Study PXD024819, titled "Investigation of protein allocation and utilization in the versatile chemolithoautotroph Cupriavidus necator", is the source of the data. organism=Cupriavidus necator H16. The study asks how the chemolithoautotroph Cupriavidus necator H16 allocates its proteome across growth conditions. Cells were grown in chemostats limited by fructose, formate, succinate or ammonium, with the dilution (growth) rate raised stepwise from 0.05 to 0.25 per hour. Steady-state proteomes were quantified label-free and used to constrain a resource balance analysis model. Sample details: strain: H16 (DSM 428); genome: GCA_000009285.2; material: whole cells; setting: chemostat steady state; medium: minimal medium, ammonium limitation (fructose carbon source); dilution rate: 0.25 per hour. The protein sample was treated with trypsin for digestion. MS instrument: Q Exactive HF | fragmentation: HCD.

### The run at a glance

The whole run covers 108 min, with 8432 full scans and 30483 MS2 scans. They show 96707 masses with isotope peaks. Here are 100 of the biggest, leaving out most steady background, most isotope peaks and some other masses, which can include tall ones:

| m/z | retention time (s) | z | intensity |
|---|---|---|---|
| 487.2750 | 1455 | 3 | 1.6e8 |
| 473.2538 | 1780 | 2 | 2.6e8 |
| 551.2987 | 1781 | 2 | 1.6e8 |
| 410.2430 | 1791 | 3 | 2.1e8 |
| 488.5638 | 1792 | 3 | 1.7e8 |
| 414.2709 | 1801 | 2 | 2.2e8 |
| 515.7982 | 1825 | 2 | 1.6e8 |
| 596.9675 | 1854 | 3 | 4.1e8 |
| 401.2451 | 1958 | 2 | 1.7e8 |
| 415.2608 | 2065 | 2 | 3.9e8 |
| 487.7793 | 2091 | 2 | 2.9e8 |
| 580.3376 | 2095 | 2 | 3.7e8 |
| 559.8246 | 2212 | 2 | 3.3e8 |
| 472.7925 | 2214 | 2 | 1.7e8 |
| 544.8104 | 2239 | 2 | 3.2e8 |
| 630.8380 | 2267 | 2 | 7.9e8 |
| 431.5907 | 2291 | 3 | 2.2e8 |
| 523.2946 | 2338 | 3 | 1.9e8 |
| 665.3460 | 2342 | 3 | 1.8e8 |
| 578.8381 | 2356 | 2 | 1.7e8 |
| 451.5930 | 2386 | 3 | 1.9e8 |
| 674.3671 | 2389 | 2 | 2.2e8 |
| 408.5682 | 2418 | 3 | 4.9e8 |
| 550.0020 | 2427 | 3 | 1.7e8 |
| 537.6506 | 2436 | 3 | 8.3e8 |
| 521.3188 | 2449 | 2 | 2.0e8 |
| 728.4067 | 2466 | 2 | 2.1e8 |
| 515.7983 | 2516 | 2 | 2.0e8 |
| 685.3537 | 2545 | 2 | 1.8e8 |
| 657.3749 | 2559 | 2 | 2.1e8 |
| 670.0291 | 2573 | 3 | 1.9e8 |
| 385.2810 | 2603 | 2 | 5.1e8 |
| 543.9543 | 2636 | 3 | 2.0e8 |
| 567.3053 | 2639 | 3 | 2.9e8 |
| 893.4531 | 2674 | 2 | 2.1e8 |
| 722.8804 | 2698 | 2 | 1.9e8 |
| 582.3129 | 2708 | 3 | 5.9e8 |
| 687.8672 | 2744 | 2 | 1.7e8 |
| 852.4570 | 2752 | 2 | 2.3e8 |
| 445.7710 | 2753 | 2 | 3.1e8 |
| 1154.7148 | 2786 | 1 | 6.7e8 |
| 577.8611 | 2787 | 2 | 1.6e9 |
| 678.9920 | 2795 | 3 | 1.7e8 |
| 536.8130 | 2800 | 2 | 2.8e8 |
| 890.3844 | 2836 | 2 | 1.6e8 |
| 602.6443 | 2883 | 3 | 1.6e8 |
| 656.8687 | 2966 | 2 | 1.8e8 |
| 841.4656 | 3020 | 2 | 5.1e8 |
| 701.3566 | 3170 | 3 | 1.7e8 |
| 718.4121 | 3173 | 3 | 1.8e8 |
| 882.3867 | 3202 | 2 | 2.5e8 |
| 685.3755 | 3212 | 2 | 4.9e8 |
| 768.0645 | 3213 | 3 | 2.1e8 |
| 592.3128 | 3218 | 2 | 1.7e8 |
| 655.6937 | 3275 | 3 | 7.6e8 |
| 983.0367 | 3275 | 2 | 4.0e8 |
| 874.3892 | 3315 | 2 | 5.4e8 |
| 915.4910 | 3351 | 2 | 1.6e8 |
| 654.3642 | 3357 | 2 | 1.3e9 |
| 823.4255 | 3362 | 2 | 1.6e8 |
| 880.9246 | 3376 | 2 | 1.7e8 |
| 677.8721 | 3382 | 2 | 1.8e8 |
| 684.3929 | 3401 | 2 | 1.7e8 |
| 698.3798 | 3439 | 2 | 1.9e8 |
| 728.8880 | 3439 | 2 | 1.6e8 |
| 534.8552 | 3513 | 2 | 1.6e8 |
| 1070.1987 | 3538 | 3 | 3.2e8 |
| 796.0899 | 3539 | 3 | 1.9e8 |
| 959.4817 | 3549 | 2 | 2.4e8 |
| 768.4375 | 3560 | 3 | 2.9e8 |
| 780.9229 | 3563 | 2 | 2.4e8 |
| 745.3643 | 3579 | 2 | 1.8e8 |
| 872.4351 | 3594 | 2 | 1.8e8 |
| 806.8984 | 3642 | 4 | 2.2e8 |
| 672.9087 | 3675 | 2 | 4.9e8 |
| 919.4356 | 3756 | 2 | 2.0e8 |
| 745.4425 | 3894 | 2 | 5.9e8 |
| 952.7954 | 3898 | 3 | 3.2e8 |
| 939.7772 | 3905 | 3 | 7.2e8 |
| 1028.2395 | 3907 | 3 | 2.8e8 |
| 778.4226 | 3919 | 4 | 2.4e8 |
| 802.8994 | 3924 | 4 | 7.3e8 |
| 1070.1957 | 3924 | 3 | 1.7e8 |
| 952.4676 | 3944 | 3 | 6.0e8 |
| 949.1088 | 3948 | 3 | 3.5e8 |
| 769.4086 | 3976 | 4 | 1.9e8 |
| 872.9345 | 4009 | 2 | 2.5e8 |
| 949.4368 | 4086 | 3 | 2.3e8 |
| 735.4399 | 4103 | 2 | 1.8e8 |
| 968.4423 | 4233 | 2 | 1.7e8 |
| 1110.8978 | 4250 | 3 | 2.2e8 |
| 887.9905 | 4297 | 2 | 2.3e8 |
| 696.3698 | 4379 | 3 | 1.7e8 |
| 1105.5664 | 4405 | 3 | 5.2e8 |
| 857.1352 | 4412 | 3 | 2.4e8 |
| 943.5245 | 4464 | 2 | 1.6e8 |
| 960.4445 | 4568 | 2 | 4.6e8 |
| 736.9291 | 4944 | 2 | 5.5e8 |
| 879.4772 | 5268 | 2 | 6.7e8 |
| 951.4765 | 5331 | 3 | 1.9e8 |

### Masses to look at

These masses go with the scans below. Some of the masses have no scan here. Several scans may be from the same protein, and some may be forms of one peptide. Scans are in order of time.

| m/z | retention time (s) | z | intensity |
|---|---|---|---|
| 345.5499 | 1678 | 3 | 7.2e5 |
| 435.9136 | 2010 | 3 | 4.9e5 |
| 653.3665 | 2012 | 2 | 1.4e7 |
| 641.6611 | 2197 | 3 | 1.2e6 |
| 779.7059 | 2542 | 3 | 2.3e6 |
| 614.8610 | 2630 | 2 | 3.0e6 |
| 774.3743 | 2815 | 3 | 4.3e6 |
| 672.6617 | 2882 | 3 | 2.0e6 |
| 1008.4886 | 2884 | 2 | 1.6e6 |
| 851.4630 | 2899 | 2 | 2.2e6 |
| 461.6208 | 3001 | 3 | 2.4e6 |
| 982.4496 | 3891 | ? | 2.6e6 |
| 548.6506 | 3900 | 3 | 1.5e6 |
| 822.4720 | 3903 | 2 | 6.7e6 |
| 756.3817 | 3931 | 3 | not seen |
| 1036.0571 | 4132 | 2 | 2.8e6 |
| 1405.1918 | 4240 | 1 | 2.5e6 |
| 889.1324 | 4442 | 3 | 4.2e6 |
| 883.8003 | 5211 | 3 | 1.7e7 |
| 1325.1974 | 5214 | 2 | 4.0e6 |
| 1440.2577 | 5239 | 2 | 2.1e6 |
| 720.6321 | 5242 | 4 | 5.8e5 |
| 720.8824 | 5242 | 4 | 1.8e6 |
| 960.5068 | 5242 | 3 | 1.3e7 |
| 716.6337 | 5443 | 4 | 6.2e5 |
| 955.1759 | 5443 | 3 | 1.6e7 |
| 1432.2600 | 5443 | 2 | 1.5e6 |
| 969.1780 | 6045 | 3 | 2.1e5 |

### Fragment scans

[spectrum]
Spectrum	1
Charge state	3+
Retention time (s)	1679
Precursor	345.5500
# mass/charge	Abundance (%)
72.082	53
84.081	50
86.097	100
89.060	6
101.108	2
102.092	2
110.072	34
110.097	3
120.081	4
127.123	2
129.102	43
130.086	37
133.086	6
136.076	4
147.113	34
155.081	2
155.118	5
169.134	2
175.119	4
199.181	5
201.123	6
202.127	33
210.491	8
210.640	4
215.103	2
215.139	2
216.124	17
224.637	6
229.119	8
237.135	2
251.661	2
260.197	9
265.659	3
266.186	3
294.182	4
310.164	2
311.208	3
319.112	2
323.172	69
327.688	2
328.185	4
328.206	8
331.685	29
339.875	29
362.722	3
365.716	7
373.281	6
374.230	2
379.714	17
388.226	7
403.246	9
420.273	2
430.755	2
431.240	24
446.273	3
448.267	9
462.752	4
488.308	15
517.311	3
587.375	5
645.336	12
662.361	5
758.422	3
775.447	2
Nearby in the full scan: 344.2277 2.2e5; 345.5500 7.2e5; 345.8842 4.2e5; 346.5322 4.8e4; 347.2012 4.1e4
Identified fragments: 72.08 [immonium V] | 84.08 [immonium K-NH3] | 86.10 [immonium L/I] | 101.11 [immonium K] | 110.07 [immonium H] | 127.12 [a1] | 129.10 [y1-H2O] | 130.09 [y1-NH3] | 147.11 [y1] | 155.12 [b1] | 201.12 [int(DL-CO)] | 215.10 [int(VD)] | 216.12 [b4-NH3(2+)] | 224.64 [b4(2+)] | 229.12 [int(DL)] | 237.14 [int(VH)] | 260.20 [y2] | 265.66 [b5-NH3(2+)] | 294.18 [b3-NH3] | 311.21 [b3] | 323.17 [b6-NH3(2+)] | 328.19 [int(VDL)] | 331.69 [b6(2+)] | 339.88 [parent-NH3(3+)] | 362.72 [y6(2+)] | 373.28 [y3] | 379.71 [b7-NH3(2+)] | 388.23 [b7(2+)] | 403.25 [y7-H2O(2+)] | 420.27 [a4] | 431.24 [b4-NH3] | 448.27 [b4] | 488.31 [y4] | 587.38 [y5] | 645.34 [b6-NH3] | 662.36 [b6] | 758.42 [b7-NH3] | 775.45 [b7]
What it could be:
1. [Delta:H(2)C(2)]-KGVHVDLIK (fairly high, 90%)
Source protein: ATP phosphoribosyltransferase (hisG, Q0K686)

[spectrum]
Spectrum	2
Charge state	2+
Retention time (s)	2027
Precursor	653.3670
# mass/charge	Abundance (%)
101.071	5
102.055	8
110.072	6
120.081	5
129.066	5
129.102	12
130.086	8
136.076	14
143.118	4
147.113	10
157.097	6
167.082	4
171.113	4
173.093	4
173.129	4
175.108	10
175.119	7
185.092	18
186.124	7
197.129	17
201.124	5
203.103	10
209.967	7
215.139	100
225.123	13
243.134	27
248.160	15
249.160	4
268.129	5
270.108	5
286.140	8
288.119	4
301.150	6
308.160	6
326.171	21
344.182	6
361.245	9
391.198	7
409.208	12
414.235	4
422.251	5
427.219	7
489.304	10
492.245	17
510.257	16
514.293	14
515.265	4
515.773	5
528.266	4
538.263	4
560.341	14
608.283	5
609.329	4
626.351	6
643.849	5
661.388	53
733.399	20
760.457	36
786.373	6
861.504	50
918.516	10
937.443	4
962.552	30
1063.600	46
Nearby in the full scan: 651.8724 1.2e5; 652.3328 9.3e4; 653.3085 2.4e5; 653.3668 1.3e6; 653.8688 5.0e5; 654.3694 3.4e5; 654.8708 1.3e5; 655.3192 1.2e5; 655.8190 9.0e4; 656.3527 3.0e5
Identified fragments: 101.07 [immonium Q] | 102.06 [a1] | 129.10 [y1-H2O] | 130.09 [y1-NH3] | 147.11 [y1] | 173.09 [int(TA)] | 173.13 [int(TV-CO)] | 175.11 [int(TT-CO)] | 185.09 [int(TT-H2O)] | 201.12 [int(TV)] | 203.10 [int(TT)] | 215.14 [a2] | 225.12 [b2-H2O] | 243.13 [b2] | 248.16 [y2] | 301.15 [int(TAQ)] | 326.17 [b3-H2O] | 344.18 [b3] | 361.25 [y3] | 414.24 [int(TAQI)] | 422.25 [y8-H2O(2+)] | 427.22 [b4-H2O] | 489.30 [y4] | 528.27 [b5-H2O] | 560.34 [y5] | 661.39 [y6] | 760.46 [y7] | 861.50 [y8] | 962.55 [y9] | 1063.60 [y10]
What it could be:
1. EITTTVTAQITK (high, 99%)
Source protein: DUF5666 domain-containing protein (H16_A0496, Q0KEC5)

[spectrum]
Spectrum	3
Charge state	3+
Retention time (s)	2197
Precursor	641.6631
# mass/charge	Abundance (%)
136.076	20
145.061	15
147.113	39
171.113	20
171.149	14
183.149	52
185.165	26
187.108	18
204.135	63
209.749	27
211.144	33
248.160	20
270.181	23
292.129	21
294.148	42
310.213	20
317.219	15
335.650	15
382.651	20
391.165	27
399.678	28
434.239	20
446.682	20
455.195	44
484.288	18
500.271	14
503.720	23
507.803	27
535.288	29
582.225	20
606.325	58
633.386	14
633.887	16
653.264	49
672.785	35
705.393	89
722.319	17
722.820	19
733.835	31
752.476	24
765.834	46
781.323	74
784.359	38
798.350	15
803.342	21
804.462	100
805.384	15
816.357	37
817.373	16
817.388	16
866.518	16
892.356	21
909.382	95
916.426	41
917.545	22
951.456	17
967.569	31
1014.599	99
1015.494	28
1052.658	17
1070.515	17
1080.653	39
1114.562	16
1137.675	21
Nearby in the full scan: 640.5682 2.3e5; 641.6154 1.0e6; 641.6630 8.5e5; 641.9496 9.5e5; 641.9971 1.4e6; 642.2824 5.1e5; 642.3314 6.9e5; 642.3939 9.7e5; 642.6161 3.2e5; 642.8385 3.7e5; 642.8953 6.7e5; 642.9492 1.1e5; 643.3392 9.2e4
Identified fragments: 147.11 [y1] | 171.11 [int(VA)] | 183.15 [int(PL-CO)] | 211.14 [int(PL)] | 248.16 [y2] | 270.18 [int(VVA)] | 310.21 [int(PLV)] | 382.65 [b7-NH3(2+)] | 391.17 [b7(2+)] | 434.24 [y3] | 446.68 [b8-NH3(2+)] | 455.20 [b8(2+)] | 503.72 [b9(2+)] | 507.80 [y9(2+)] | 535.29 [y4] | 582.23 [b5] | 606.33 [y5] | 653.26 [b6] | 705.39 [y6] | 781.32 [b7] | 804.46 [y7] | 892.36 [b8-NH3] | 909.38 [b8] | 917.55 [y8] | 1014.60 [y9]
What it could be:
1. NSDHQAQQPLVVATWTK (high, 99%)
Source protein: ABC-type transporter, periplasmic component: HAAT family (H16_A1520, Q0KBG9)
Another precursor seems to contribute: GRLNVLVNTLGK (2+), giving 204.14 [y2] | 317.22 [y3] | 752.48 [b7] | 866.52 [b8] | 967.57 [b9] | 1080.65 [b10] | 1137.68 [b11]

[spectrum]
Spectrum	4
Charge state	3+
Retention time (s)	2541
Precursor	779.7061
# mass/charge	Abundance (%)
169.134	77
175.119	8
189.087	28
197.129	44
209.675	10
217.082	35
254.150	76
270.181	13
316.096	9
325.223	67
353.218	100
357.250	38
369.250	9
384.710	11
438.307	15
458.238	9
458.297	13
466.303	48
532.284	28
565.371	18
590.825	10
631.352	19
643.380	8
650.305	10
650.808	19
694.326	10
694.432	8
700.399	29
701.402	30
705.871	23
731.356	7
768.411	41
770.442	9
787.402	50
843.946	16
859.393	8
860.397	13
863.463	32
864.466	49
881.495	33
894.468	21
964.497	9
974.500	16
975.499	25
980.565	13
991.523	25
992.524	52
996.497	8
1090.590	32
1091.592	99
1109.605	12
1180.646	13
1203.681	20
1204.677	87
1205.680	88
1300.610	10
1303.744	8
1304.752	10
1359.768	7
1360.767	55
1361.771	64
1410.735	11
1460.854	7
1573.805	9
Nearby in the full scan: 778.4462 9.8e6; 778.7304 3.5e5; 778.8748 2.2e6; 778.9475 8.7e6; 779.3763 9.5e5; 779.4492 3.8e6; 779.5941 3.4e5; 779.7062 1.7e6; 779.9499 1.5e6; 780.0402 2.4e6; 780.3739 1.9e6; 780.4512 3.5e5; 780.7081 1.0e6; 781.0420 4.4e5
Identified fragments: 175.12 [y1] | 189.09 [a2] | 217.08 [b2] | 384.71 [y7(2+)] | 532.28 [y5] | 590.83 [y11(2+)] | 631.35 [y6] | 705.87 [y13(2+)] | 768.41 [y7] | 787.40 [y14(2+)] | 843.95 [y15(2+)] | 864.47 [y8-NH3] | 881.50 [y8] | 894.47 [y16(2+)] | 964.50 [y18-CH4SO(2+)] | 980.57 [y9] | 996.50 [y18(2+)] | 1091.59 [y10-H2O] | 1109.61 [y10] | 1180.65 [y11] | 1410.74 [y13] | 1573.81 [y14]
What it could be:
1. SEEGM[Oxidation]TLYTEAEVLHVSAQAR (high, 99%)
Source protein: D-beta-D-heptose 7-phophosphate kinase (hldA, Q0KDH1)

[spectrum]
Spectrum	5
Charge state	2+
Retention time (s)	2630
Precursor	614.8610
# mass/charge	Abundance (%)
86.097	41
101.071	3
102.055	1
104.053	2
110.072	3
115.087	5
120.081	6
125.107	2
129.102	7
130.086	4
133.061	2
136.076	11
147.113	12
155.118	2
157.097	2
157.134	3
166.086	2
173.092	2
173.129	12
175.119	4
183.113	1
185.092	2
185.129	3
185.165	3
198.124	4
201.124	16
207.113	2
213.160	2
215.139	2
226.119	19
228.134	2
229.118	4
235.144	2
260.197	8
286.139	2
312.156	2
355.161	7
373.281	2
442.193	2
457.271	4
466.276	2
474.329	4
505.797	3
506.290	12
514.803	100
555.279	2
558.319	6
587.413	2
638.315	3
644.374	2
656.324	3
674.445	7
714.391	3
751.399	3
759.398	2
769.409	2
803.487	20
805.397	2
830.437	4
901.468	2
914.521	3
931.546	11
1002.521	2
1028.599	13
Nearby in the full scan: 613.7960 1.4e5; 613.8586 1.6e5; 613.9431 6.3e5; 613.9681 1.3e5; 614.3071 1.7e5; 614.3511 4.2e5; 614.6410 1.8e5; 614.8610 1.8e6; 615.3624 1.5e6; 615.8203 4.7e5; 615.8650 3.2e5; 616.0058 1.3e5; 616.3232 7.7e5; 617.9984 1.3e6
Identified fragments: 86.10 [immonium L/I] | 101.07 [immonium Q] | 102.06 [immonium E] | 129.10 [y1-H2O] | 130.09 [y1-NH3] | 147.11 [y1] | 157.10 [int(SP-CO)] | 173.13 [a2] | 183.11 [b2-H2O] | 185.09 [int(SP)] | 198.12 [int(PQ-CO)] | 201.12 [b2] | 215.14 [int(LT)] | 226.12 [int(PQ)] | 260.20 [y2] | 355.16 [int(PQE)] | 373.28 [y3] | 442.19 [int(SPQE)] | 457.27 [y8-H2O(2+)] | 466.28 [y8(2+)] | 474.33 [y4] | 505.80 [y9-H2O(2+)] | 506.29 [y9-NH3(2+)] | 514.80 [y9(2+)] | 555.28 [b5] | 558.32 [y10(2+)] | 587.41 [y5] | 656.32 [int(PQESLT)] | 674.45 [y6] | 803.49 [y7] | 914.52 [y8-NH3] | 931.55 [y8] | 1028.60 [y9]
What it could be:
1. LSPQESLTILK (high, 99%)
Source protein: ABC-type transporter, periplasmic component: HAAT family (H16_A1520, Q0KBG9)

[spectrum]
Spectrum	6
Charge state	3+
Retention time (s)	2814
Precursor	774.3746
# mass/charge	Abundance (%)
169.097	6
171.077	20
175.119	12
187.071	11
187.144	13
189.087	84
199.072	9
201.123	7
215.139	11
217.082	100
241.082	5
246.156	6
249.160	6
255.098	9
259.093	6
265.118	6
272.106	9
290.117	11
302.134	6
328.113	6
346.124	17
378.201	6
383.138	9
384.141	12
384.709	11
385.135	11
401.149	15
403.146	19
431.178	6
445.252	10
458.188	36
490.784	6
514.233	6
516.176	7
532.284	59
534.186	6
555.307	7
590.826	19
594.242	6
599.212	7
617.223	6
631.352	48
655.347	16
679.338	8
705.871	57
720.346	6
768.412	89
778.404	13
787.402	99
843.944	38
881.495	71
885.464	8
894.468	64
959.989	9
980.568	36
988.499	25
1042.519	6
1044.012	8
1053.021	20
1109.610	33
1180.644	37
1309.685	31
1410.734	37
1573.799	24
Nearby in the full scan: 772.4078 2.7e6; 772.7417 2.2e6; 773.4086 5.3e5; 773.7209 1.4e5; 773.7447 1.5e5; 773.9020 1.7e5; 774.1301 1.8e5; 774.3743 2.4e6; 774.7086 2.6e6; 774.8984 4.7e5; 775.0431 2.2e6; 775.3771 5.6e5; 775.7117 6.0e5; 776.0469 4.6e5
Against scan 4, the neutral mass is about 15.99 Da lighter. The peaks in common include that scan's y11, y11(2+), y13, y13(2+), y14, y14(2+), y15(2+) and y16(2+). Shifted by that mass, divided by the ion's charge: that scan's y18(2+) to 988.50.
Identified fragments: 175.12 [y1] | 187.07 [int(EG)] | 187.14 [int(TL-CO)] | 189.09 [a2] | 199.07 [b2-H2O] | 215.14 [int(TL)] | 217.08 [b2] | 241.08 [int(EE-H2O)] | 246.16 [y2] | 259.09 [int(EE)] | 265.12 [int(YT)] | 272.11 [int(GMT-H2O)] | 290.12 [int(GMT)] | 302.13 [int(TEA)] | 328.11 [b3-H2O] | 346.12 [b3] | 378.20 [int(TLY)] | 384.71 [y7(2+)] | 385.14 [b4-H2O] | 403.15 [b4] | 431.18 [int(TEAE)] | 445.25 [y4] | 490.78 [y9(2+)] | 516.18 [b5-H2O] | 532.28 [y5] | 534.19 [b5] | 555.31 [y10(2+)] | 590.83 [y11(2+)] | 617.22 [b6-H2O] | 631.35 [y6] | 655.35 [y12(2+)] | 705.87 [y13(2+)] | 768.41 [y7] | 778.40 [y14-H2O(2+)] | 787.40 [y14(2+)] | 843.94 [y15(2+)] | 881.50 [y8] | 885.46 [y16-H2O(2+)] | 894.47 [y16(2+)] | 959.99 [y17(2+)] | 980.57 [y9] | 988.50 [y18(2+)] | 1044.01 [y19-H2O(2+)] | 1053.02 [y19(2+)] | 1109.61 [y10] | 1180.64 [y11] | 1309.69 [y12] | 1410.73 [y13] | 1573.80 [y14]
What it could be:
1. SEEGMTLYTEAEVLHVSAQAR (high, 99%)
Source protein: D-beta-D-heptose 7-phophosphate kinase (hldA, Q0KDH1)

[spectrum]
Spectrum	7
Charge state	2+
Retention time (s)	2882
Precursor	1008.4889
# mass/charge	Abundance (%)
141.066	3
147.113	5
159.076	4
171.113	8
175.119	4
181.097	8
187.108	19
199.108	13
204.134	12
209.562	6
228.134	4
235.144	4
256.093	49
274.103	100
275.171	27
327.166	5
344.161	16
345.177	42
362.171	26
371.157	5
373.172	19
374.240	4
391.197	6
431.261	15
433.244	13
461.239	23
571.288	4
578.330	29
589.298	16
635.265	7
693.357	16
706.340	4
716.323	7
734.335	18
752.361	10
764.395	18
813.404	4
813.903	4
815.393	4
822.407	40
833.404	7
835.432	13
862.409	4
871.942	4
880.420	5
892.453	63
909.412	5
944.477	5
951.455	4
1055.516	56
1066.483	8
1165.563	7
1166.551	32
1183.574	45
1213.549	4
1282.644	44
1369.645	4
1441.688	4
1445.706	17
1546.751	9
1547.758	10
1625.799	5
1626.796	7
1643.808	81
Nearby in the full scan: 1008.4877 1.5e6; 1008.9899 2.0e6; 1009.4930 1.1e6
Identified fragments: 141.07 [b2-H2O] | 147.11 [y1] | 159.08 [b2] | 171.11 [int(VA)] | 181.10 [int(PT-H2O)] | 187.11 [y2-NH3] | 199.11 [int(PT)] | 204.13 [y2] | 228.13 [int(VQ)] | 256.09 [b3-H2O] | 274.10 [b3] | 275.17 [y3] | 344.16 [int(PTY-H2O)] | 345.18 [a4] | 362.17 [int(PTY)] | 373.17 [b4] | 374.24 [y4] | 391.20 [int(YVQ)] | 431.26 [y5] | 461.24 [int(VPTY)] | 578.33 [y6] | 589.30 [int(PTYVQ)] | 693.36 [y7] | 706.34 [a7] | 716.32 [b7-H2O] | 734.34 [b7] | 752.36 [int(PTYVQY)] | 764.40 [y8] | 813.40 [y16-H2O(2+)] | 813.90 [y16-H2O(2+) isotope] | 815.39 [b8-H2O] | 822.41 [y16(2+)] | 833.40 [b8] | 835.43 [y9] | 871.94 [y17(2+)] | 892.45 [y10] | 1055.52 [y11] | 1165.56 [y12-H2O] | 1166.55 [y12-NH3] | 1183.57 [y12] | 1282.64 [y13] | 1445.71 [y14] | 1546.75 [y15] | 1547.76 [y15 isotope] | 1625.80 [y16-H2O] | 1626.80 [y16-H2O isotope] | 1643.81 [y16]
What it could be:
1. ASDVPTYVQYGAADFGVAGK (high, 99%)
Source protein: ATP phosphoribosyltransferase (hisG, Q0K686)

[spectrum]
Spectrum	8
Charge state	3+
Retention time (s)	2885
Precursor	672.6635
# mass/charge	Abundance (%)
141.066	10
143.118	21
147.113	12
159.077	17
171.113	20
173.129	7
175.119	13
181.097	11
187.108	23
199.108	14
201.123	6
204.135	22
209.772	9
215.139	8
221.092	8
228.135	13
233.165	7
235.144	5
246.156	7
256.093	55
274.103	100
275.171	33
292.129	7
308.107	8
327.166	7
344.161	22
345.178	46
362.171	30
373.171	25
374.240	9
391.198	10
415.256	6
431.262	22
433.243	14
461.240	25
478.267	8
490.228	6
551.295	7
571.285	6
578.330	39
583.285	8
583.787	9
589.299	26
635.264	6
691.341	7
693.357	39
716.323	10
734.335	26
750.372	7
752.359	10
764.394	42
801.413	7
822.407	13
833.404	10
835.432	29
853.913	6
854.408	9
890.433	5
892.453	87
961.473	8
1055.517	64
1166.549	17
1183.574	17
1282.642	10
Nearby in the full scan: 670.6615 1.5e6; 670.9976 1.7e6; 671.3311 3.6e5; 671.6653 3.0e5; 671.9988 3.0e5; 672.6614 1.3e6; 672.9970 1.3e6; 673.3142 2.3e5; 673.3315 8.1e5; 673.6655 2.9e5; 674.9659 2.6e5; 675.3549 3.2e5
The same neutral mass as scan 7, at another charge and at about the same time. The peaks in common include scan 7's y7, y8, y9, y10, y11, y12, y13 and y16(2+).
Identified fragments: 141.07 [b2-H2O] | 143.12 [int(VA-CO)] | 147.11 [y1] | 159.08 [b2] | 171.11 [int(VA)] | 181.10 [int(PT-H2O)] | 187.11 [y2-NH3] | 199.11 [int(PT)] | 204.14 [y2] | 221.09 [int(YG)] | 228.14 [int(VQ)] | 256.09 [b3-H2O] | 274.10 [b3] | 275.17 [y3] | 292.13 [int(QY)] | 344.16 [int(PTY-H2O)] | 345.18 [a4] | 362.17 [int(PTY)] | 373.17 [b4] | 374.24 [y4] | 391.20 [int(YVQ)] | 431.26 [y5] | 461.24 [int(VPTY)] | 578.33 [y6] | 583.29 [y12-H2O(2+)] | 583.79 [y12-H2O(2+) isotope] | 589.30 [int(PTYVQ)] | 693.36 [y7] | 716.32 [b7-H2O] | 734.34 [b7] | 752.36 [int(PTYVQY)] | 764.39 [y8] | 822.41 [y16(2+)] | 833.40 [b8] | 835.43 [y9] | 892.45 [y10] | 1055.52 [y11] | 1166.55 [y12-NH3] | 1183.57 [y12] | 1282.64 [y13]
What it could be:
1. ASDVPTYVQYGAADFGVAGK (high, 99%)
Source protein: ATP phosphoribosyltransferase (hisG, Q0K686)

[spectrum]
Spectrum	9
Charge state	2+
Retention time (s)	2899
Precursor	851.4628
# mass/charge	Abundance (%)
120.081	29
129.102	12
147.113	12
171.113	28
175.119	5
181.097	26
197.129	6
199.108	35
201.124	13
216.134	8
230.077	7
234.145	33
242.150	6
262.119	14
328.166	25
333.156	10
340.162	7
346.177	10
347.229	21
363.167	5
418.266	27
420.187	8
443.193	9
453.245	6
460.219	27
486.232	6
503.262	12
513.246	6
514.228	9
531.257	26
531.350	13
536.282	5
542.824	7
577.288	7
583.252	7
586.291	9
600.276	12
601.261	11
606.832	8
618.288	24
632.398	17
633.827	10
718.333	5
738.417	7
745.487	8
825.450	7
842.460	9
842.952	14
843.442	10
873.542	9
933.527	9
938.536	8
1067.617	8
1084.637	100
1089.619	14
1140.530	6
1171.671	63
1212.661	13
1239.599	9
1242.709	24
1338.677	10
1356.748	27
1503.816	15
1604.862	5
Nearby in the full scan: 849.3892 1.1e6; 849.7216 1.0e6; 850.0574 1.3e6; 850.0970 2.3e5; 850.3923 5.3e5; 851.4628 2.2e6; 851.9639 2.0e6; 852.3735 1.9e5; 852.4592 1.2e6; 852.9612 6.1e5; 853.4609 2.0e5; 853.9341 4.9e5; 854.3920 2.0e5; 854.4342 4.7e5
Identified fragments: 120.08 [immonium F] | 129.10 [y1-H2O] | 147.11 [y1] | 171.11 [a2] | 181.10 [b2-H2O] | 199.11 [b2] | 201.12 [int(LS)] | 216.13 [y2-H2O] | 234.15 [y2] | 242.15 [int(QL)] | 262.12 [int(FN)] | 328.17 [b3-H2O] | 333.16 [int(FNA)] | 340.16 [int(PNQ)] | 346.18 [b3] | 347.23 [y3] | 363.17 [int(TFN)] | 418.27 [y4] | 420.19 [int(FNAS)] | 443.19 [b4-NH3] | 453.25 [int(PNQL)] | 460.22 [b4] | 503.26 [a5] | 513.25 [b5-H2O] | 514.23 [b5-NH3] | 531.26 [b5] | 531.35 [y5] | 542.82 [y10(2+)] | 600.28 [b6-H2O] | 601.26 [b6-NH3] | 618.29 [b6] | 632.40 [y6] | 745.49 [y7] | 842.46 [parent-H2O(2+)] | 842.95 [parent-NH3(2+)] | 873.54 [y8] | 1067.62 [y10-NH3] | 1084.64 [y10] | 1171.67 [y11] | 1242.71 [y12] | 1338.68 [b13-NH3] | 1356.75 [y13] | 1503.82 [y14] | 1604.86 [y15]
What it could be:
1. PTFNASPNQLTLALSK (high, 99%)
Source protein: ATP phosphoribosyltransferase (hisG, Q0K686)

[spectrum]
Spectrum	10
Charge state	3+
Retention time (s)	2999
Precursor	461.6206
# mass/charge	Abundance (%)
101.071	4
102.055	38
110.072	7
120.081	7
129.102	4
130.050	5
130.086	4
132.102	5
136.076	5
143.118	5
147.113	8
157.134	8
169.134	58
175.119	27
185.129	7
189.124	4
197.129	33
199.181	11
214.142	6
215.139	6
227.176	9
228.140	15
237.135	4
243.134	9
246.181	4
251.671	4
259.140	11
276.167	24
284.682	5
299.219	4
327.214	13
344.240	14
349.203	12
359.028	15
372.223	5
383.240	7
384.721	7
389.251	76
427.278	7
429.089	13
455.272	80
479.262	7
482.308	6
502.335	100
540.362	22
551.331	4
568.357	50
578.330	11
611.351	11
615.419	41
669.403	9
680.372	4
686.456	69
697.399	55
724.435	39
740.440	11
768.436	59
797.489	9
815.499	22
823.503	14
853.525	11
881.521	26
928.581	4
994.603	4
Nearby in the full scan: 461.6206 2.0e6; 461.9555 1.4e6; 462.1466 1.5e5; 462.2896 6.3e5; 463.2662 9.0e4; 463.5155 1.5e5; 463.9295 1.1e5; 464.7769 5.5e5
Identified fragments: 101.07 [immonium Q] | 102.06 [immonium E] | 157.13 [int(AL-CO)] | 175.12 [y1] | 185.13 [int(AL)] | 197.13 [int(LT-H2O)] | 199.18 [int(LL-CO)] | 215.14 [int(LT)] | 227.18 [int(LL)] | 228.14 [b4(2+)] | 243.13 [int(LE)] | 251.67 [y4(2+)] | 259.14 [y2-NH3] | 276.17 [y2] | 284.68 [b5(2+)] | 299.22 [a3] | 327.21 [b3] | 349.20 [b6(2+)] | 372.22 [y3-NH3] | 384.72 [b7(2+)] | 389.25 [y3] | 427.28 [a4] | 455.27 [b4] | 502.34 [y4] | 540.36 [a5] | 551.33 [b5-NH3] | 568.36 [b5] | 615.42 [y5] | 669.40 [a6] | 680.37 [b6-NH3] | 686.46 [y6] | 697.40 [b6] | 740.44 [a7] | 768.44 [b7] | 797.49 [y7-H2O] | 815.50 [y7] | 853.53 [a8] | 881.52 [b8] | 928.58 [y8] | 994.60 [b9]
What it could be:
1. RGLQLEALLLTR (high, 99%)
Source protein: D-beta-D-heptose 7-phophosphate kinase (hldA, Q0KDH1)

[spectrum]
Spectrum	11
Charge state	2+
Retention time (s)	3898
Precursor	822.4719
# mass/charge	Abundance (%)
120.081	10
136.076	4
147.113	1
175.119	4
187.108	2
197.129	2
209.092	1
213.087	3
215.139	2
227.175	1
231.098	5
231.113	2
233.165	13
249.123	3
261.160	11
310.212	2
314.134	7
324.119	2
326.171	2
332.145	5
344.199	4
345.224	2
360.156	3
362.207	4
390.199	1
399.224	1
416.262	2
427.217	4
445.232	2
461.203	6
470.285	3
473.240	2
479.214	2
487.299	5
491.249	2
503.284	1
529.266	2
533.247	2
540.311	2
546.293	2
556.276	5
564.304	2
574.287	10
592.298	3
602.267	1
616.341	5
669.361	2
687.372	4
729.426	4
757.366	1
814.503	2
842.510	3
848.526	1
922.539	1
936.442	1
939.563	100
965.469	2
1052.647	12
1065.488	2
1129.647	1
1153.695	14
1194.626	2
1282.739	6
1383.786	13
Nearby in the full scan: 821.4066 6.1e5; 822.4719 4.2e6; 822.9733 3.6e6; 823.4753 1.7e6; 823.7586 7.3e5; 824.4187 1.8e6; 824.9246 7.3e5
Identified fragments: 120.08 [immonium F] | 175.12 [y1] | 197.13 [int(TL-H2O)] | 213.09 [int(TE-H2O)] | 215.14 [int(TL)] | 227.18 [int(LL)] | 231.10 [int(TE)] | 231.11 [int(FT-H2O)] | 233.17 [a2] | 249.12 [int(FT)] | 261.16 [b2] | 314.13 [int(TET-H2O)] | 332.15 [int(TET)] | 344.20 [b3-H2O] | 345.22 [y3] | 362.21 [b3] | 416.26 [y4] | 445.23 [int(TETL)] | 470.29 [y9(2+)] | 473.24 [b4-H2O] | 479.21 [int(FTET)] | 487.30 [y5] | 491.25 [b4] | 564.30 [a5] | 574.29 [b5-H2O] | 592.30 [b5] | 616.34 [y6] | 687.37 [b6-H2O] | 729.43 [y7] | 842.51 [y8] | 922.54 [y9-NH3] | 939.56 [y9] | 1052.65 [y10] | 1153.70 [y11] | 1282.74 [y12] | 1383.79 [y13]
What it could be:
1. IFTETLPLLEAAGIR (high, 99%)
Source protein: ATP phosphoribosyltransferase (hisG, Q0K686)

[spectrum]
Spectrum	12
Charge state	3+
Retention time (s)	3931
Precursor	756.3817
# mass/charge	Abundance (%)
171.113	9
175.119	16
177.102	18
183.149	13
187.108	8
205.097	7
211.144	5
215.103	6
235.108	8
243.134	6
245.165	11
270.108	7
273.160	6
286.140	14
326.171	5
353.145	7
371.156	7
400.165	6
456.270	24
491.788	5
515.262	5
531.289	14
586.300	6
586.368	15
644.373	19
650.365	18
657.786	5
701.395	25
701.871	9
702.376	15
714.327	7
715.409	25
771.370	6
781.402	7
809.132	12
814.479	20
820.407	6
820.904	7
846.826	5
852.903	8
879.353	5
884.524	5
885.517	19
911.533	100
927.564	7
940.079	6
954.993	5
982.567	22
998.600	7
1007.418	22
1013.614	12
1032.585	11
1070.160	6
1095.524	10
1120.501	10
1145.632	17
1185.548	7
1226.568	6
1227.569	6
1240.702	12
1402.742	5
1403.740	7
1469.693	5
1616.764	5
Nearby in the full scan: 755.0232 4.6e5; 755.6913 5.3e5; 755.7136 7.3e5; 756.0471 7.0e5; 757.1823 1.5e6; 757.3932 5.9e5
Identified fragments: 171.11 [int(GL)] | 175.12 [y1] | 183.15 [int(PI-CO)] | 187.11 [a2] | 211.14 [int(PI)] | 215.10 [b2] | 235.11 [int(YA)] | 326.17 [int(PID)] | 456.27 [y8(2+)] | 491.79 [y9(2+)] | 586.37 [y5] | 701.40 [y6] | 814.48 [y7] | 879.35 [b8] | 911.53 [y8] | 982.57 [y9] | 1007.42 [b10] | 1120.50 [b11] | 1145.63 [y10] | 1240.70 [y11-H2O]
What it could be:
1. DVLMESGM[Oxidation]AGLYAPIDLNIAR isolated at M+2 (medium, 65%)
2. DVLM[Oxidation]ESGMAGLYAPIDLNIAR isolated at M+2 (very low, 35%)
Same sequence; the site is what is uncertain.
Source protein: ATP phosphoribosyltransferase (hisG, Q0K686)

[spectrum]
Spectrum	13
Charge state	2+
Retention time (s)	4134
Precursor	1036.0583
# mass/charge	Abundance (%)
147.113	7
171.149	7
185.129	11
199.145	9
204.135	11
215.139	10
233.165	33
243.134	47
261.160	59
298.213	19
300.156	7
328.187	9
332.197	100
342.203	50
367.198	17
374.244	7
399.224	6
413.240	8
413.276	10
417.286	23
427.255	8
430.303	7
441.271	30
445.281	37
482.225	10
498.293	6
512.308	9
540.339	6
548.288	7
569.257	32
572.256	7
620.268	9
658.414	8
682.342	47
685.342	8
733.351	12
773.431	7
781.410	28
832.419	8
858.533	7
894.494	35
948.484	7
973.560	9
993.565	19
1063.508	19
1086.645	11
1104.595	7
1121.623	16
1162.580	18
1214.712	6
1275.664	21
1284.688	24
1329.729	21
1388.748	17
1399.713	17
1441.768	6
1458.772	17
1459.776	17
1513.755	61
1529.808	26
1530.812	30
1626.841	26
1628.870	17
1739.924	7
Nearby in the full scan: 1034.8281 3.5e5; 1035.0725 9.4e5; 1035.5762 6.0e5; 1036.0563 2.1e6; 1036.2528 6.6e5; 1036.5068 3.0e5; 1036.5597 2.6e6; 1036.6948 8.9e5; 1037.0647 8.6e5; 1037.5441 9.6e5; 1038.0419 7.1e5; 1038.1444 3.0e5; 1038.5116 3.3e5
Identified fragments: 147.11 [y1] | 185.13 [int(LA)] | 204.14 [y2] | 233.17 [a2] | 261.16 [b2] | 298.21 [int(LAL)] | 332.20 [b3] | 367.20 [y3] | 413.28 [int(LVLS)] | 417.29 [a4] | 445.28 [b4] | 482.23 [y4] | 569.26 [y5] | 682.34 [y6] | 781.41 [y7] | 894.49 [y8] | 993.57 [y9] | 1104.60 [y10-NH3] | 1121.62 [y10] | 1284.69 [y11] | 1399.71 [y12] | 1513.76 [y13] | 1626.84 [y14] | 1739.92 [y15]
What it could be:
1. FLALINDYQVLVLSDYGK (high, 99%)
Source protein: D-beta-D-heptose 7-phophosphate kinase (hldA, Q0KDH1)

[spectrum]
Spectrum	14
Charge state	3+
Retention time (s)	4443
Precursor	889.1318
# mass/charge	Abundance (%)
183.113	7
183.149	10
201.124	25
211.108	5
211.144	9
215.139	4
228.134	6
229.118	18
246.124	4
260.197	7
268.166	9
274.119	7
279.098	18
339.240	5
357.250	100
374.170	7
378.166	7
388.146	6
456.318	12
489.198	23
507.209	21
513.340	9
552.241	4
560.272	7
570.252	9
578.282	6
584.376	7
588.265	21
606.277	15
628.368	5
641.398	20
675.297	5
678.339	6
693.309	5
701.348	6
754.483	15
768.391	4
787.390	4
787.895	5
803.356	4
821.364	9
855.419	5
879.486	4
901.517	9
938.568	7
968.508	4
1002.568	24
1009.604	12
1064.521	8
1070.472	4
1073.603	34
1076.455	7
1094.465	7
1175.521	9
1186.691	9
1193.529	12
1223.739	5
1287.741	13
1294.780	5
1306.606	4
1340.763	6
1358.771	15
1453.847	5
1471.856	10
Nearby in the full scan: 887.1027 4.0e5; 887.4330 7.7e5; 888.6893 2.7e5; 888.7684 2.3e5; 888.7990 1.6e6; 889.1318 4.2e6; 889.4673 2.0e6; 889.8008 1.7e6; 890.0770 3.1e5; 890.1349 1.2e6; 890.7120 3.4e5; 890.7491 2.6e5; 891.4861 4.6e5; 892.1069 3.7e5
Identified fragments: 183.15 [int(PL-CO)] | 201.12 [a2] | 211.11 [b2-H2O] | 211.14 [int(PL)] | 215.14 [int(TL)] | 228.13 [int(AGV)] | 229.12 [b2] | 260.20 [y2] | 279.10 [int(YD)] | 339.24 [y3-H2O] | 357.25 [y3] | 374.17 [b3-H2O] | 378.17 [int(VYD)] | 456.32 [y4] | 489.20 [b4-H2O] | 507.21 [b4] | 513.34 [y5] | 578.28 [a5] | 584.38 [y6] | 588.27 [b5-H2O] | 606.28 [b5] | 641.40 [y7] | 675.30 [b6-H2O] | 693.31 [b6] | 754.48 [y8] | 803.36 [b8-H2O] | 821.36 [b8] | 901.52 [y9] | 938.57 [y10-CH4SO] | 1002.57 [y10] | 1009.60 [y11-CH4SO] | 1073.60 [y11] | 1076.46 [b11-H2O] | 1094.47 [b11] | 1175.52 [b12-H2O] | 1186.69 [y12] | 1193.53 [b12] | 1223.74 [y13-CH4SO] | 1287.74 [y13] | 1294.78 [y14-CH4SO] | 1306.61 [b13] | 1340.76 [y14-H2O] | 1358.77 [y14] | 1453.85 [y15-H2O] | 1471.86 [y15]
What it could be:
1. EVYDVSGAGDTVIATLATM[Oxidation]LGAGVPLK isolated at M+1 (high, 99%)
Source protein: D-beta-D-heptose 7-phophosphate kinase (hldA, Q0KDH1)

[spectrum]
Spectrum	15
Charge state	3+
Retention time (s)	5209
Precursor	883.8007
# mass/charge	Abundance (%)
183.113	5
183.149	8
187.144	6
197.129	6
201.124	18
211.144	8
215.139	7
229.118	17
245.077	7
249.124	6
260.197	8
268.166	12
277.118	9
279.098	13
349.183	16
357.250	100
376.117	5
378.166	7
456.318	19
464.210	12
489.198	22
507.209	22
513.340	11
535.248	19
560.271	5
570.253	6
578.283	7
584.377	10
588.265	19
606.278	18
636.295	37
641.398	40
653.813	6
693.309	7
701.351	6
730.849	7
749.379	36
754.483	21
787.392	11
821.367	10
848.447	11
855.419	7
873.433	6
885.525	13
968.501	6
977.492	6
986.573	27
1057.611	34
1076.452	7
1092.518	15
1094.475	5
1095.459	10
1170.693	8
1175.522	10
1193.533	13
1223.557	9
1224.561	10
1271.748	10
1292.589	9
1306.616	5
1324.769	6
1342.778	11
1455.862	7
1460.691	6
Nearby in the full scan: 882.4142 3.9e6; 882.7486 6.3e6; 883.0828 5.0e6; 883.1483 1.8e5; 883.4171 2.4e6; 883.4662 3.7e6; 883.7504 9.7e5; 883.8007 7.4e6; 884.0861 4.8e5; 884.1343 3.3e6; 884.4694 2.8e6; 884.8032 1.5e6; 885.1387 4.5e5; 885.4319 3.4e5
Identified fragments: 183.15 [int(PL-CO)] | 187.14 [int(TL-CO)] | 197.13 [int(VP)] | 201.12 [a2] | 211.14 [int(PL)] | 215.14 [int(TL)] | 229.12 [b2] | 260.20 [y2] | 279.10 [int(YD)] | 357.25 [y3] | 378.17 [int(VYD)] | 456.32 [y4] | 489.20 [b4-H2O] | 507.21 [b4] | 513.34 [y5] | 578.28 [a5] | 584.38 [y6] | 588.27 [b5-H2O] | 606.28 [b5] | 641.40 [y7] | 693.31 [b6] | 754.48 [y8] | 821.37 [b8] | 885.53 [y9] | 986.57 [y10] | 1057.61 [y11] | 1076.45 [b11-H2O] | 1170.69 [y12] | 1175.52 [b12-H2O] | 1193.53 [b12] | 1271.75 [y13] | 1306.62 [b13] | 1324.77 [y14-H2O] | 1342.78 [y14] | 1455.86 [y15] | 1460.69 [b15-H2O]
What it could be:
1. EVYDVSGAGDTVIATLATMLGAGVPLK isolated at M+1 (high, 99%)
Source protein: D-beta-D-heptose 7-phophosphate kinase (hldA, Q0KDH1)

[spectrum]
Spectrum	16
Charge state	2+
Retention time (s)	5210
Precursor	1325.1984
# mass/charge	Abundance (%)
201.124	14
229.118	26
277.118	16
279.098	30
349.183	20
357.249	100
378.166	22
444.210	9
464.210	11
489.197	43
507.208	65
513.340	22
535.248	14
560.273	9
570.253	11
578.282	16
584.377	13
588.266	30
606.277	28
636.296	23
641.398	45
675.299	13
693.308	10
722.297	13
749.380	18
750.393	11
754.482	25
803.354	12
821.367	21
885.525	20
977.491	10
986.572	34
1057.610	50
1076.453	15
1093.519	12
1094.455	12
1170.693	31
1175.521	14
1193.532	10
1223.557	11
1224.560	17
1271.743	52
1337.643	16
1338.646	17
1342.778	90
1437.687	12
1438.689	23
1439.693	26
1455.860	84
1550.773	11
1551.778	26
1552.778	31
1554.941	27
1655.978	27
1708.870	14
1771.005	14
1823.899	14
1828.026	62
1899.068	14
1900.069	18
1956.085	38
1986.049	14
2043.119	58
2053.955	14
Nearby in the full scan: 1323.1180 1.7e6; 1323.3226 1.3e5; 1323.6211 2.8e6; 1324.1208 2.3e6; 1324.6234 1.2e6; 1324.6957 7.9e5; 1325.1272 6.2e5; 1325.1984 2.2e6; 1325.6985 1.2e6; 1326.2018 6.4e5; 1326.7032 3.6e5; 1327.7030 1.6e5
Identified fragments: 201.12 [a2] | 229.12 [b2] | 279.10 [int(YD)] | 357.25 [y3] | 378.17 [int(VYD)] | 489.20 [b4-H2O] | 507.21 [b4] | 513.34 [y5] | 578.28 [a5] | 584.38 [y6] | 588.27 [b5-H2O] | 606.28 [b5] | 641.40 [y7] | 675.30 [b6-H2O] | 693.31 [b6] | 754.48 [y8] | 803.35 [b8-H2O] | 821.37 [b8] | 885.53 [y9] | 986.57 [y10] | 1057.61 [y11] | 1076.45 [b11-H2O] | 1094.46 [b11] | 1170.69 [y12] | 1175.52 [b12-H2O] | 1193.53 [b12] | 1271.74 [y13] | 1342.78 [y14] | 1455.86 [y15] | 1554.94 [y16] | 1655.98 [y17] | 1771.01 [y18] | 1828.03 [y19] | 1899.07 [y20] | 1900.07 [y20 isotope] | 1956.09 [y21] | 2043.12 [y22]
What it could be:
1. EVYDVSGAGDTVIATLATMLGAGVPLK isolated at M+1 (high, 99%)
Source protein: D-beta-D-heptose 7-phophosphate kinase (hldA, Q0KDH1)

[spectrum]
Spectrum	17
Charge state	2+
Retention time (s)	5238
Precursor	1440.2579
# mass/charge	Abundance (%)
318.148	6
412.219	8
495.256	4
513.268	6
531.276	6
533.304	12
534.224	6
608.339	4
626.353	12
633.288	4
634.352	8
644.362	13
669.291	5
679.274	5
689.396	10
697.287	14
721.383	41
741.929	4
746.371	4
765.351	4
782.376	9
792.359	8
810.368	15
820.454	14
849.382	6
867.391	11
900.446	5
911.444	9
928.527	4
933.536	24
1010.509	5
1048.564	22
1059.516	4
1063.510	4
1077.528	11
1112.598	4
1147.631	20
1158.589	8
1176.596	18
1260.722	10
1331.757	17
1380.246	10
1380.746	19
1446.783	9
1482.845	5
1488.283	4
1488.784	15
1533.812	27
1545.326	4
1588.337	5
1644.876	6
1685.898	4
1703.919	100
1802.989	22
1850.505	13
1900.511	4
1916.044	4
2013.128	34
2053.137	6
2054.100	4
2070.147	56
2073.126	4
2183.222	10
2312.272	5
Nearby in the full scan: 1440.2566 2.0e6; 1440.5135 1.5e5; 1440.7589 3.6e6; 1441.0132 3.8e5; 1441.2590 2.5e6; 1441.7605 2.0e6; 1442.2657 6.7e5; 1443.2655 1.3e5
Identified fragments: 533.30 [y5] | 633.29 [b6-CH4SO] | 634.35 [y6] | 669.29 [a6] | 679.27 [b6-H2O] | 697.29 [b6] | 721.38 [y7] | 746.37 [b7-CH4SO] | 782.38 [a7] | 792.36 [b7-H2O] | 810.37 [b7] | 820.45 [y8] | 849.38 [b8-H2O] | 867.39 [b8] | 900.45 [b9-CH4SO] | 933.54 [y9] | 1048.56 [y10] | 1059.52 [b10-H2O] | 1077.53 [b10] | 1112.60 [b11-CH4SO] | 1147.63 [y11] | 1158.59 [b11-H2O] | 1176.60 [b11] | 1260.72 [y12] | 1331.76 [y13] | 1446.78 [y14] | 1533.81 [y15] | 1685.90 [y17-H2O] | 1703.92 [y17] | 1802.99 [y18] | 2013.13 [y20] | 2070.15 [y21] | 2183.22 [y22] | 2312.27 [y23]
What it could be:
1. LYGSM[Oxidation]ELGPLVGLSDAIVDLVSTGSTLR (high, 99%)
Source protein: ATP phosphoribosyltransferase (hisG, Q0K686)

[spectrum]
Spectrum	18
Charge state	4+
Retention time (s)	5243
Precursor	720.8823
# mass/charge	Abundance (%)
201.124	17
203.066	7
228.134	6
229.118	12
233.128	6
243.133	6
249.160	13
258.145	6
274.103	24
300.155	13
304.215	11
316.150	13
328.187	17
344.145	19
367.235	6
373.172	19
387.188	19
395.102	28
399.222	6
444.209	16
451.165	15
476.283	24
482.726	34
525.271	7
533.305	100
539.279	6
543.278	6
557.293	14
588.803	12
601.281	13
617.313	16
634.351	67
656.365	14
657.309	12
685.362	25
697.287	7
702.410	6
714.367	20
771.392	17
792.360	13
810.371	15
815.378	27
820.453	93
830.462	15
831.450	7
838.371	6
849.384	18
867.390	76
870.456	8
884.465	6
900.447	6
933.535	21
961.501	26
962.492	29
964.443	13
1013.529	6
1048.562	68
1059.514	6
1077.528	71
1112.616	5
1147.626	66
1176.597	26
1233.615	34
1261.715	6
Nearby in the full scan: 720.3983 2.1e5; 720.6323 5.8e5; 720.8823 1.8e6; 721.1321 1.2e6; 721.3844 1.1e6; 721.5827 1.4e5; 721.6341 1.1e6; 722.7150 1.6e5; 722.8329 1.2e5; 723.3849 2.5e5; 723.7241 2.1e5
Identified fragments: 201.12 [int(LS)] | 203.07 [int(SD)] | 229.12 [int(DL)] | 243.13 [int(EL)] | 249.16 [a2] | 258.15 [int(GLS)] | 274.10 [int(SDA)] | 300.16 [int(ELG)] | 316.15 [int(LSD)] | 328.19 [int(IVD)] | 367.24 [int(GPLV)] | 373.17 [int(GLSD)] | 387.19 [int(LSDA)] | 399.22 [int(DAIV)] | 476.28 [y4] | 533.31 [y5] | 634.35 [y6] | 697.29 [b6] | 792.36 [b7-H2O] | 810.37 [b7] | 820.45 [y8] | 849.38 [b8-H2O] | 867.39 [b8] | 900.45 [b9-CH4SO] | 933.54 [y9] | 964.44 [b9] | 1013.53 [b10-CH4SO] | 1048.56 [y10] | 1059.51 [b10-H2O] | 1077.53 [b10] | 1147.63 [y11] | 1176.60 [b11] | 1233.62 [b12]
What it could be:
1. LYGSM[Oxidation]ELGPLVGLSDAIVDLVSTGSTLR isolated at M+1 (high, 99%)
Source protein: ATP phosphoribosyltransferase (hisG, Q0K686)

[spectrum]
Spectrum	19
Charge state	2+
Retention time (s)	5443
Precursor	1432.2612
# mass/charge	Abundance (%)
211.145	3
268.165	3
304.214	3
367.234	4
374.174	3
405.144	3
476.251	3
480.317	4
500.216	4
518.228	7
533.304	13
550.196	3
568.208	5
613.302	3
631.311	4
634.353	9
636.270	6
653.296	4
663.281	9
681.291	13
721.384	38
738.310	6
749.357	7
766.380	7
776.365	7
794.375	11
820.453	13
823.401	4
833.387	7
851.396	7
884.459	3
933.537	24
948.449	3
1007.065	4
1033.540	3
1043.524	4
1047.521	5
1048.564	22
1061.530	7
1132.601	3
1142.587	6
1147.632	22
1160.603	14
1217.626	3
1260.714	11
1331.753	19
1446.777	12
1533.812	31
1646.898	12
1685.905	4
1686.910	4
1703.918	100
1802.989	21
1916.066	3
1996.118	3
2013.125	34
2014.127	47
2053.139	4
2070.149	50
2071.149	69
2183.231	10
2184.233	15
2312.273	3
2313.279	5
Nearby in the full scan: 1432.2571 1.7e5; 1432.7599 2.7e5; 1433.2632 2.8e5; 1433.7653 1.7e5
Against scan 17, this peptide measures about 15.99 Da lighter. Shared peaks include scan 17's y14, y15, y17, y18, y20, y21, y22 and y23. Moved by the same mass: scan 17's b6 to 681.29, b7 to 794.38, b8 to 851.40, b10 to 1061.53, b11 to 1160.60.
Identified fragments: 211.15 [int(PL)] | 268.17 [int(LGP)] | 367.23 [int(GPLV)] | 374.17 [int(MEL)] | 405.14 [int(GSME)] | 480.32 [int(PLVGL)] | 533.30 [y5] | 634.35 [y6] | 653.30 [a6] | 663.28 [b6-H2O] | 681.29 [b6] | 721.38 [y7] | 766.38 [a7] | 776.37 [b7-H2O] | 794.38 [b7] | 820.45 [y8] | 823.40 [a8] | 833.39 [b8-H2O] | 851.40 [b8] | 933.54 [y9] | 948.45 [b9] | 1007.07 [y20(2+)] | 1033.54 [a10] | 1043.52 [b10-H2O] | 1048.56 [y10] | 1061.53 [b10] | 1132.60 [a11] | 1142.59 [b11-H2O] | 1147.63 [y11] | 1160.60 [b11] | 1217.63 [b12] | 1260.71 [y12] | 1331.75 [y13] | 1446.78 [y14] | 1533.81 [y15] | 1646.90 [y16] | 1685.91 [y17-H2O] | 1686.91 [y17-H2O isotope] | 1703.92 [y17] | 1802.99 [y18] | 1916.07 [y19] | 2013.13 [y20] | 2014.13 [y20 isotope] | 2070.15 [y21] | 2071.15 [y21 isotope] | 2183.23 [y22] | 2184.23 [y22 isotope] | 2312.27 [y23] | 2313.28 [y23 isotope]
What it could be:
1. LYGSMELGPLVGLSDAIVDLVSTGSTLR (high, 99%)
Source protein: ATP phosphoribosyltransferase (hisG, Q0K686)

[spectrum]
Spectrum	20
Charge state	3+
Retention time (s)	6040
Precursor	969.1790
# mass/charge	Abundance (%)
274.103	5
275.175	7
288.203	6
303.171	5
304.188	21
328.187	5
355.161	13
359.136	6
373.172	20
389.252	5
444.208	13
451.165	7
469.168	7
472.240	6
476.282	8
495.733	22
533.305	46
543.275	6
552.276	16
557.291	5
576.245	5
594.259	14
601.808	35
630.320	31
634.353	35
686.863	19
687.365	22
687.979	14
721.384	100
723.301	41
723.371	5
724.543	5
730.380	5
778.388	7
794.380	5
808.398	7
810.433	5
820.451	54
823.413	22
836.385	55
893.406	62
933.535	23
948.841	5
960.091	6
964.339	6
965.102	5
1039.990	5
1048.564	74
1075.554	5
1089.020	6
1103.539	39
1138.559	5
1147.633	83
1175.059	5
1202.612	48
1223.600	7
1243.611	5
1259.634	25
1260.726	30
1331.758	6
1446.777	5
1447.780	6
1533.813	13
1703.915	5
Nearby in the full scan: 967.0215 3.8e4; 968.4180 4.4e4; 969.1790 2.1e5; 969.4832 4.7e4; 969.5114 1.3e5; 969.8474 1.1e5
Relative to scan 17, the neutral mass is about 26.01 Da heavier. Shared peaks include scan 17's y9, y10, y11, y12, y13, y14, y15 and y17. Shifted by that mass: scan 17's b6 to 723.30, b7 to 836.39, b8 to 893.41, b10 to 1103.54, b11 to 1202.61.
Identified fragments: 274.10 [int(SDA)] | 275.18 [a2] | 288.20 [y2] | 303.17 [b2] | 328.19 [int(IVD)] | 373.17 [int(GLSD)] | 389.25 [y3] | 476.28 [y4] | 533.31 [y5] | 576.25 [b5-H2O] | 594.26 [b5] | 634.35 [y6] | 721.38 [y7] | 723.30 [b6] | 820.45 [y8] | 836.39 [b7] | 893.41 [b8] | 933.54 [y9] | 1048.56 [y10] | 1075.55 [a10] | 1103.54 [b10] | 1147.63 [y11] | 1202.61 [b11] | 1259.63 [b12] | 1260.73 [y12] | 1331.76 [y13] | 1446.78 [y14] | 1447.78 [y14 isotope] | 1533.81 [y15] | 1703.92 [y17]
What it could be:
1. [Delta:H(2)C(2)]-LYGSM[Oxidation]ELGPLVGLSDAIVDLVSTGSTLR (medium, 70%)
Source protein: ATP phosphoribosyltransferase (hisG, Q0K686), if the peptide is right

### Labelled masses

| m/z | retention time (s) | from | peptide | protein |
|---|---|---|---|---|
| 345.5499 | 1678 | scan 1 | [Delta:H(2)C(2)]-KGVHVDLIK | hisG |
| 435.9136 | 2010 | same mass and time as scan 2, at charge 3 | EITTTVTAQITK | DUF5666 domain-containing protein (Q0KEC5) |
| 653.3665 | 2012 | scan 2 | EITTTVTAQITK | DUF5666 domain-containing protein (Q0KEC5) |
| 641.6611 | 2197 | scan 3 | NSDHQAQQPLVVATWTK | ABC-type transporter, periplasmic component: HAAT family (Q0KBG9) |
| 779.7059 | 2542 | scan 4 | SEEGM[Oxidation]TLYTEAEVLHVSAQAR | hldA |
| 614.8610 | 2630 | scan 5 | LSPQESLTILK | ABC-type transporter, periplasmic component: HAAT family (Q0KBG9) |
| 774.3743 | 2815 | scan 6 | SEEGMTLYTEAEVLHVSAQAR | hldA |
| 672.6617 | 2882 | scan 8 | ASDVPTYVQYGAADFGVAGK | hisG |
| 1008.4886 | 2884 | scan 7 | ASDVPTYVQYGAADFGVAGK | hisG |
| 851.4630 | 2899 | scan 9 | PTFNASPNQLTLALSK | hisG |
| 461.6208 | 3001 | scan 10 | RGLQLEALLLTR | hldA |
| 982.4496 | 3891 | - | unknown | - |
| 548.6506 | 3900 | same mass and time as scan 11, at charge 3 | IFTETLPLLEAAGIR | hisG |
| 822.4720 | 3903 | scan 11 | IFTETLPLLEAAGIR | hisG |
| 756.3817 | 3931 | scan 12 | DVLMESGM[Oxidation]AGLYAPIDLNIAR isolated at M+2 (site uncertain) | hisG |
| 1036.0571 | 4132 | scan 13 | FLALINDYQVLVLSDYGK | hldA |
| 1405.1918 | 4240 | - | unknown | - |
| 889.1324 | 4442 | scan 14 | EVYDVSGAGDTVIATLATM[Oxidation]LGAGVPLK isolated at M+1 | hldA |
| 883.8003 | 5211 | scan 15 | EVYDVSGAGDTVIATLATMLGAGVPLK isolated at M+1 | hldA |
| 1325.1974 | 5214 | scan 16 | EVYDVSGAGDTVIATLATMLGAGVPLK isolated at M+1 | hldA |
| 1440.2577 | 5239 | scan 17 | LYGSM[Oxidation]ELGPLVGLSDAIVDLVSTGSTLR | hisG |
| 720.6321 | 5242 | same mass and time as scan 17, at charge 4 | LYGSM[Oxidation]ELGPLVGLSDAIVDLVSTGSTLR | hisG |
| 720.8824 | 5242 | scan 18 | LYGSM[Oxidation]ELGPLVGLSDAIVDLVSTGSTLR isolated at M+1 | hisG |
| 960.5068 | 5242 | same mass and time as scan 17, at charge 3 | LYGSM[Oxidation]ELGPLVGLSDAIVDLVSTGSTLR | hisG |
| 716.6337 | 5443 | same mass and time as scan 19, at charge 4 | LYGSMELGPLVGLSDAIVDLVSTGSTLR | hisG |
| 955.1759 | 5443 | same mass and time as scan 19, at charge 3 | LYGSMELGPLVGLSDAIVDLVSTGSTLR | hisG |
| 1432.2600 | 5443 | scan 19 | LYGSMELGPLVGLSDAIVDLVSTGSTLR | hisG |
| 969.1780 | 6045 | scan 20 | [Delta:H(2)C(2)]-LYGSM[Oxidation]ELGPLVGLSDAIVDLVSTGSTLR (uncertain) | hisG, if the peptide is right |

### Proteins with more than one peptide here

- Scans 1, 7, 8, 9, 11, 12, 17, 18 and 19: 6 peptides of ATP phosphoribosyltransferase (hisG, Q0K686). These scans cover residues 3-18, 21-35, 62-102 and 142-178 of its 224 residues. Scan 20 may belong here too.
- Scans 3 and 5: 2 peptides of ABC-type transporter, periplasmic component: HAAT family (H16_A1520, Q0KBG9). These scans cover residues 81-91 and 360-376 of its 416 residues.
- Scans 4, 6, 10, 13, 14, 15 and 16: 4 peptides of D-beta-D-heptose 7-phophosphate kinase (hldA, Q0KDH1). These scans cover residues 140-157 and 224-283 of its 315 residues.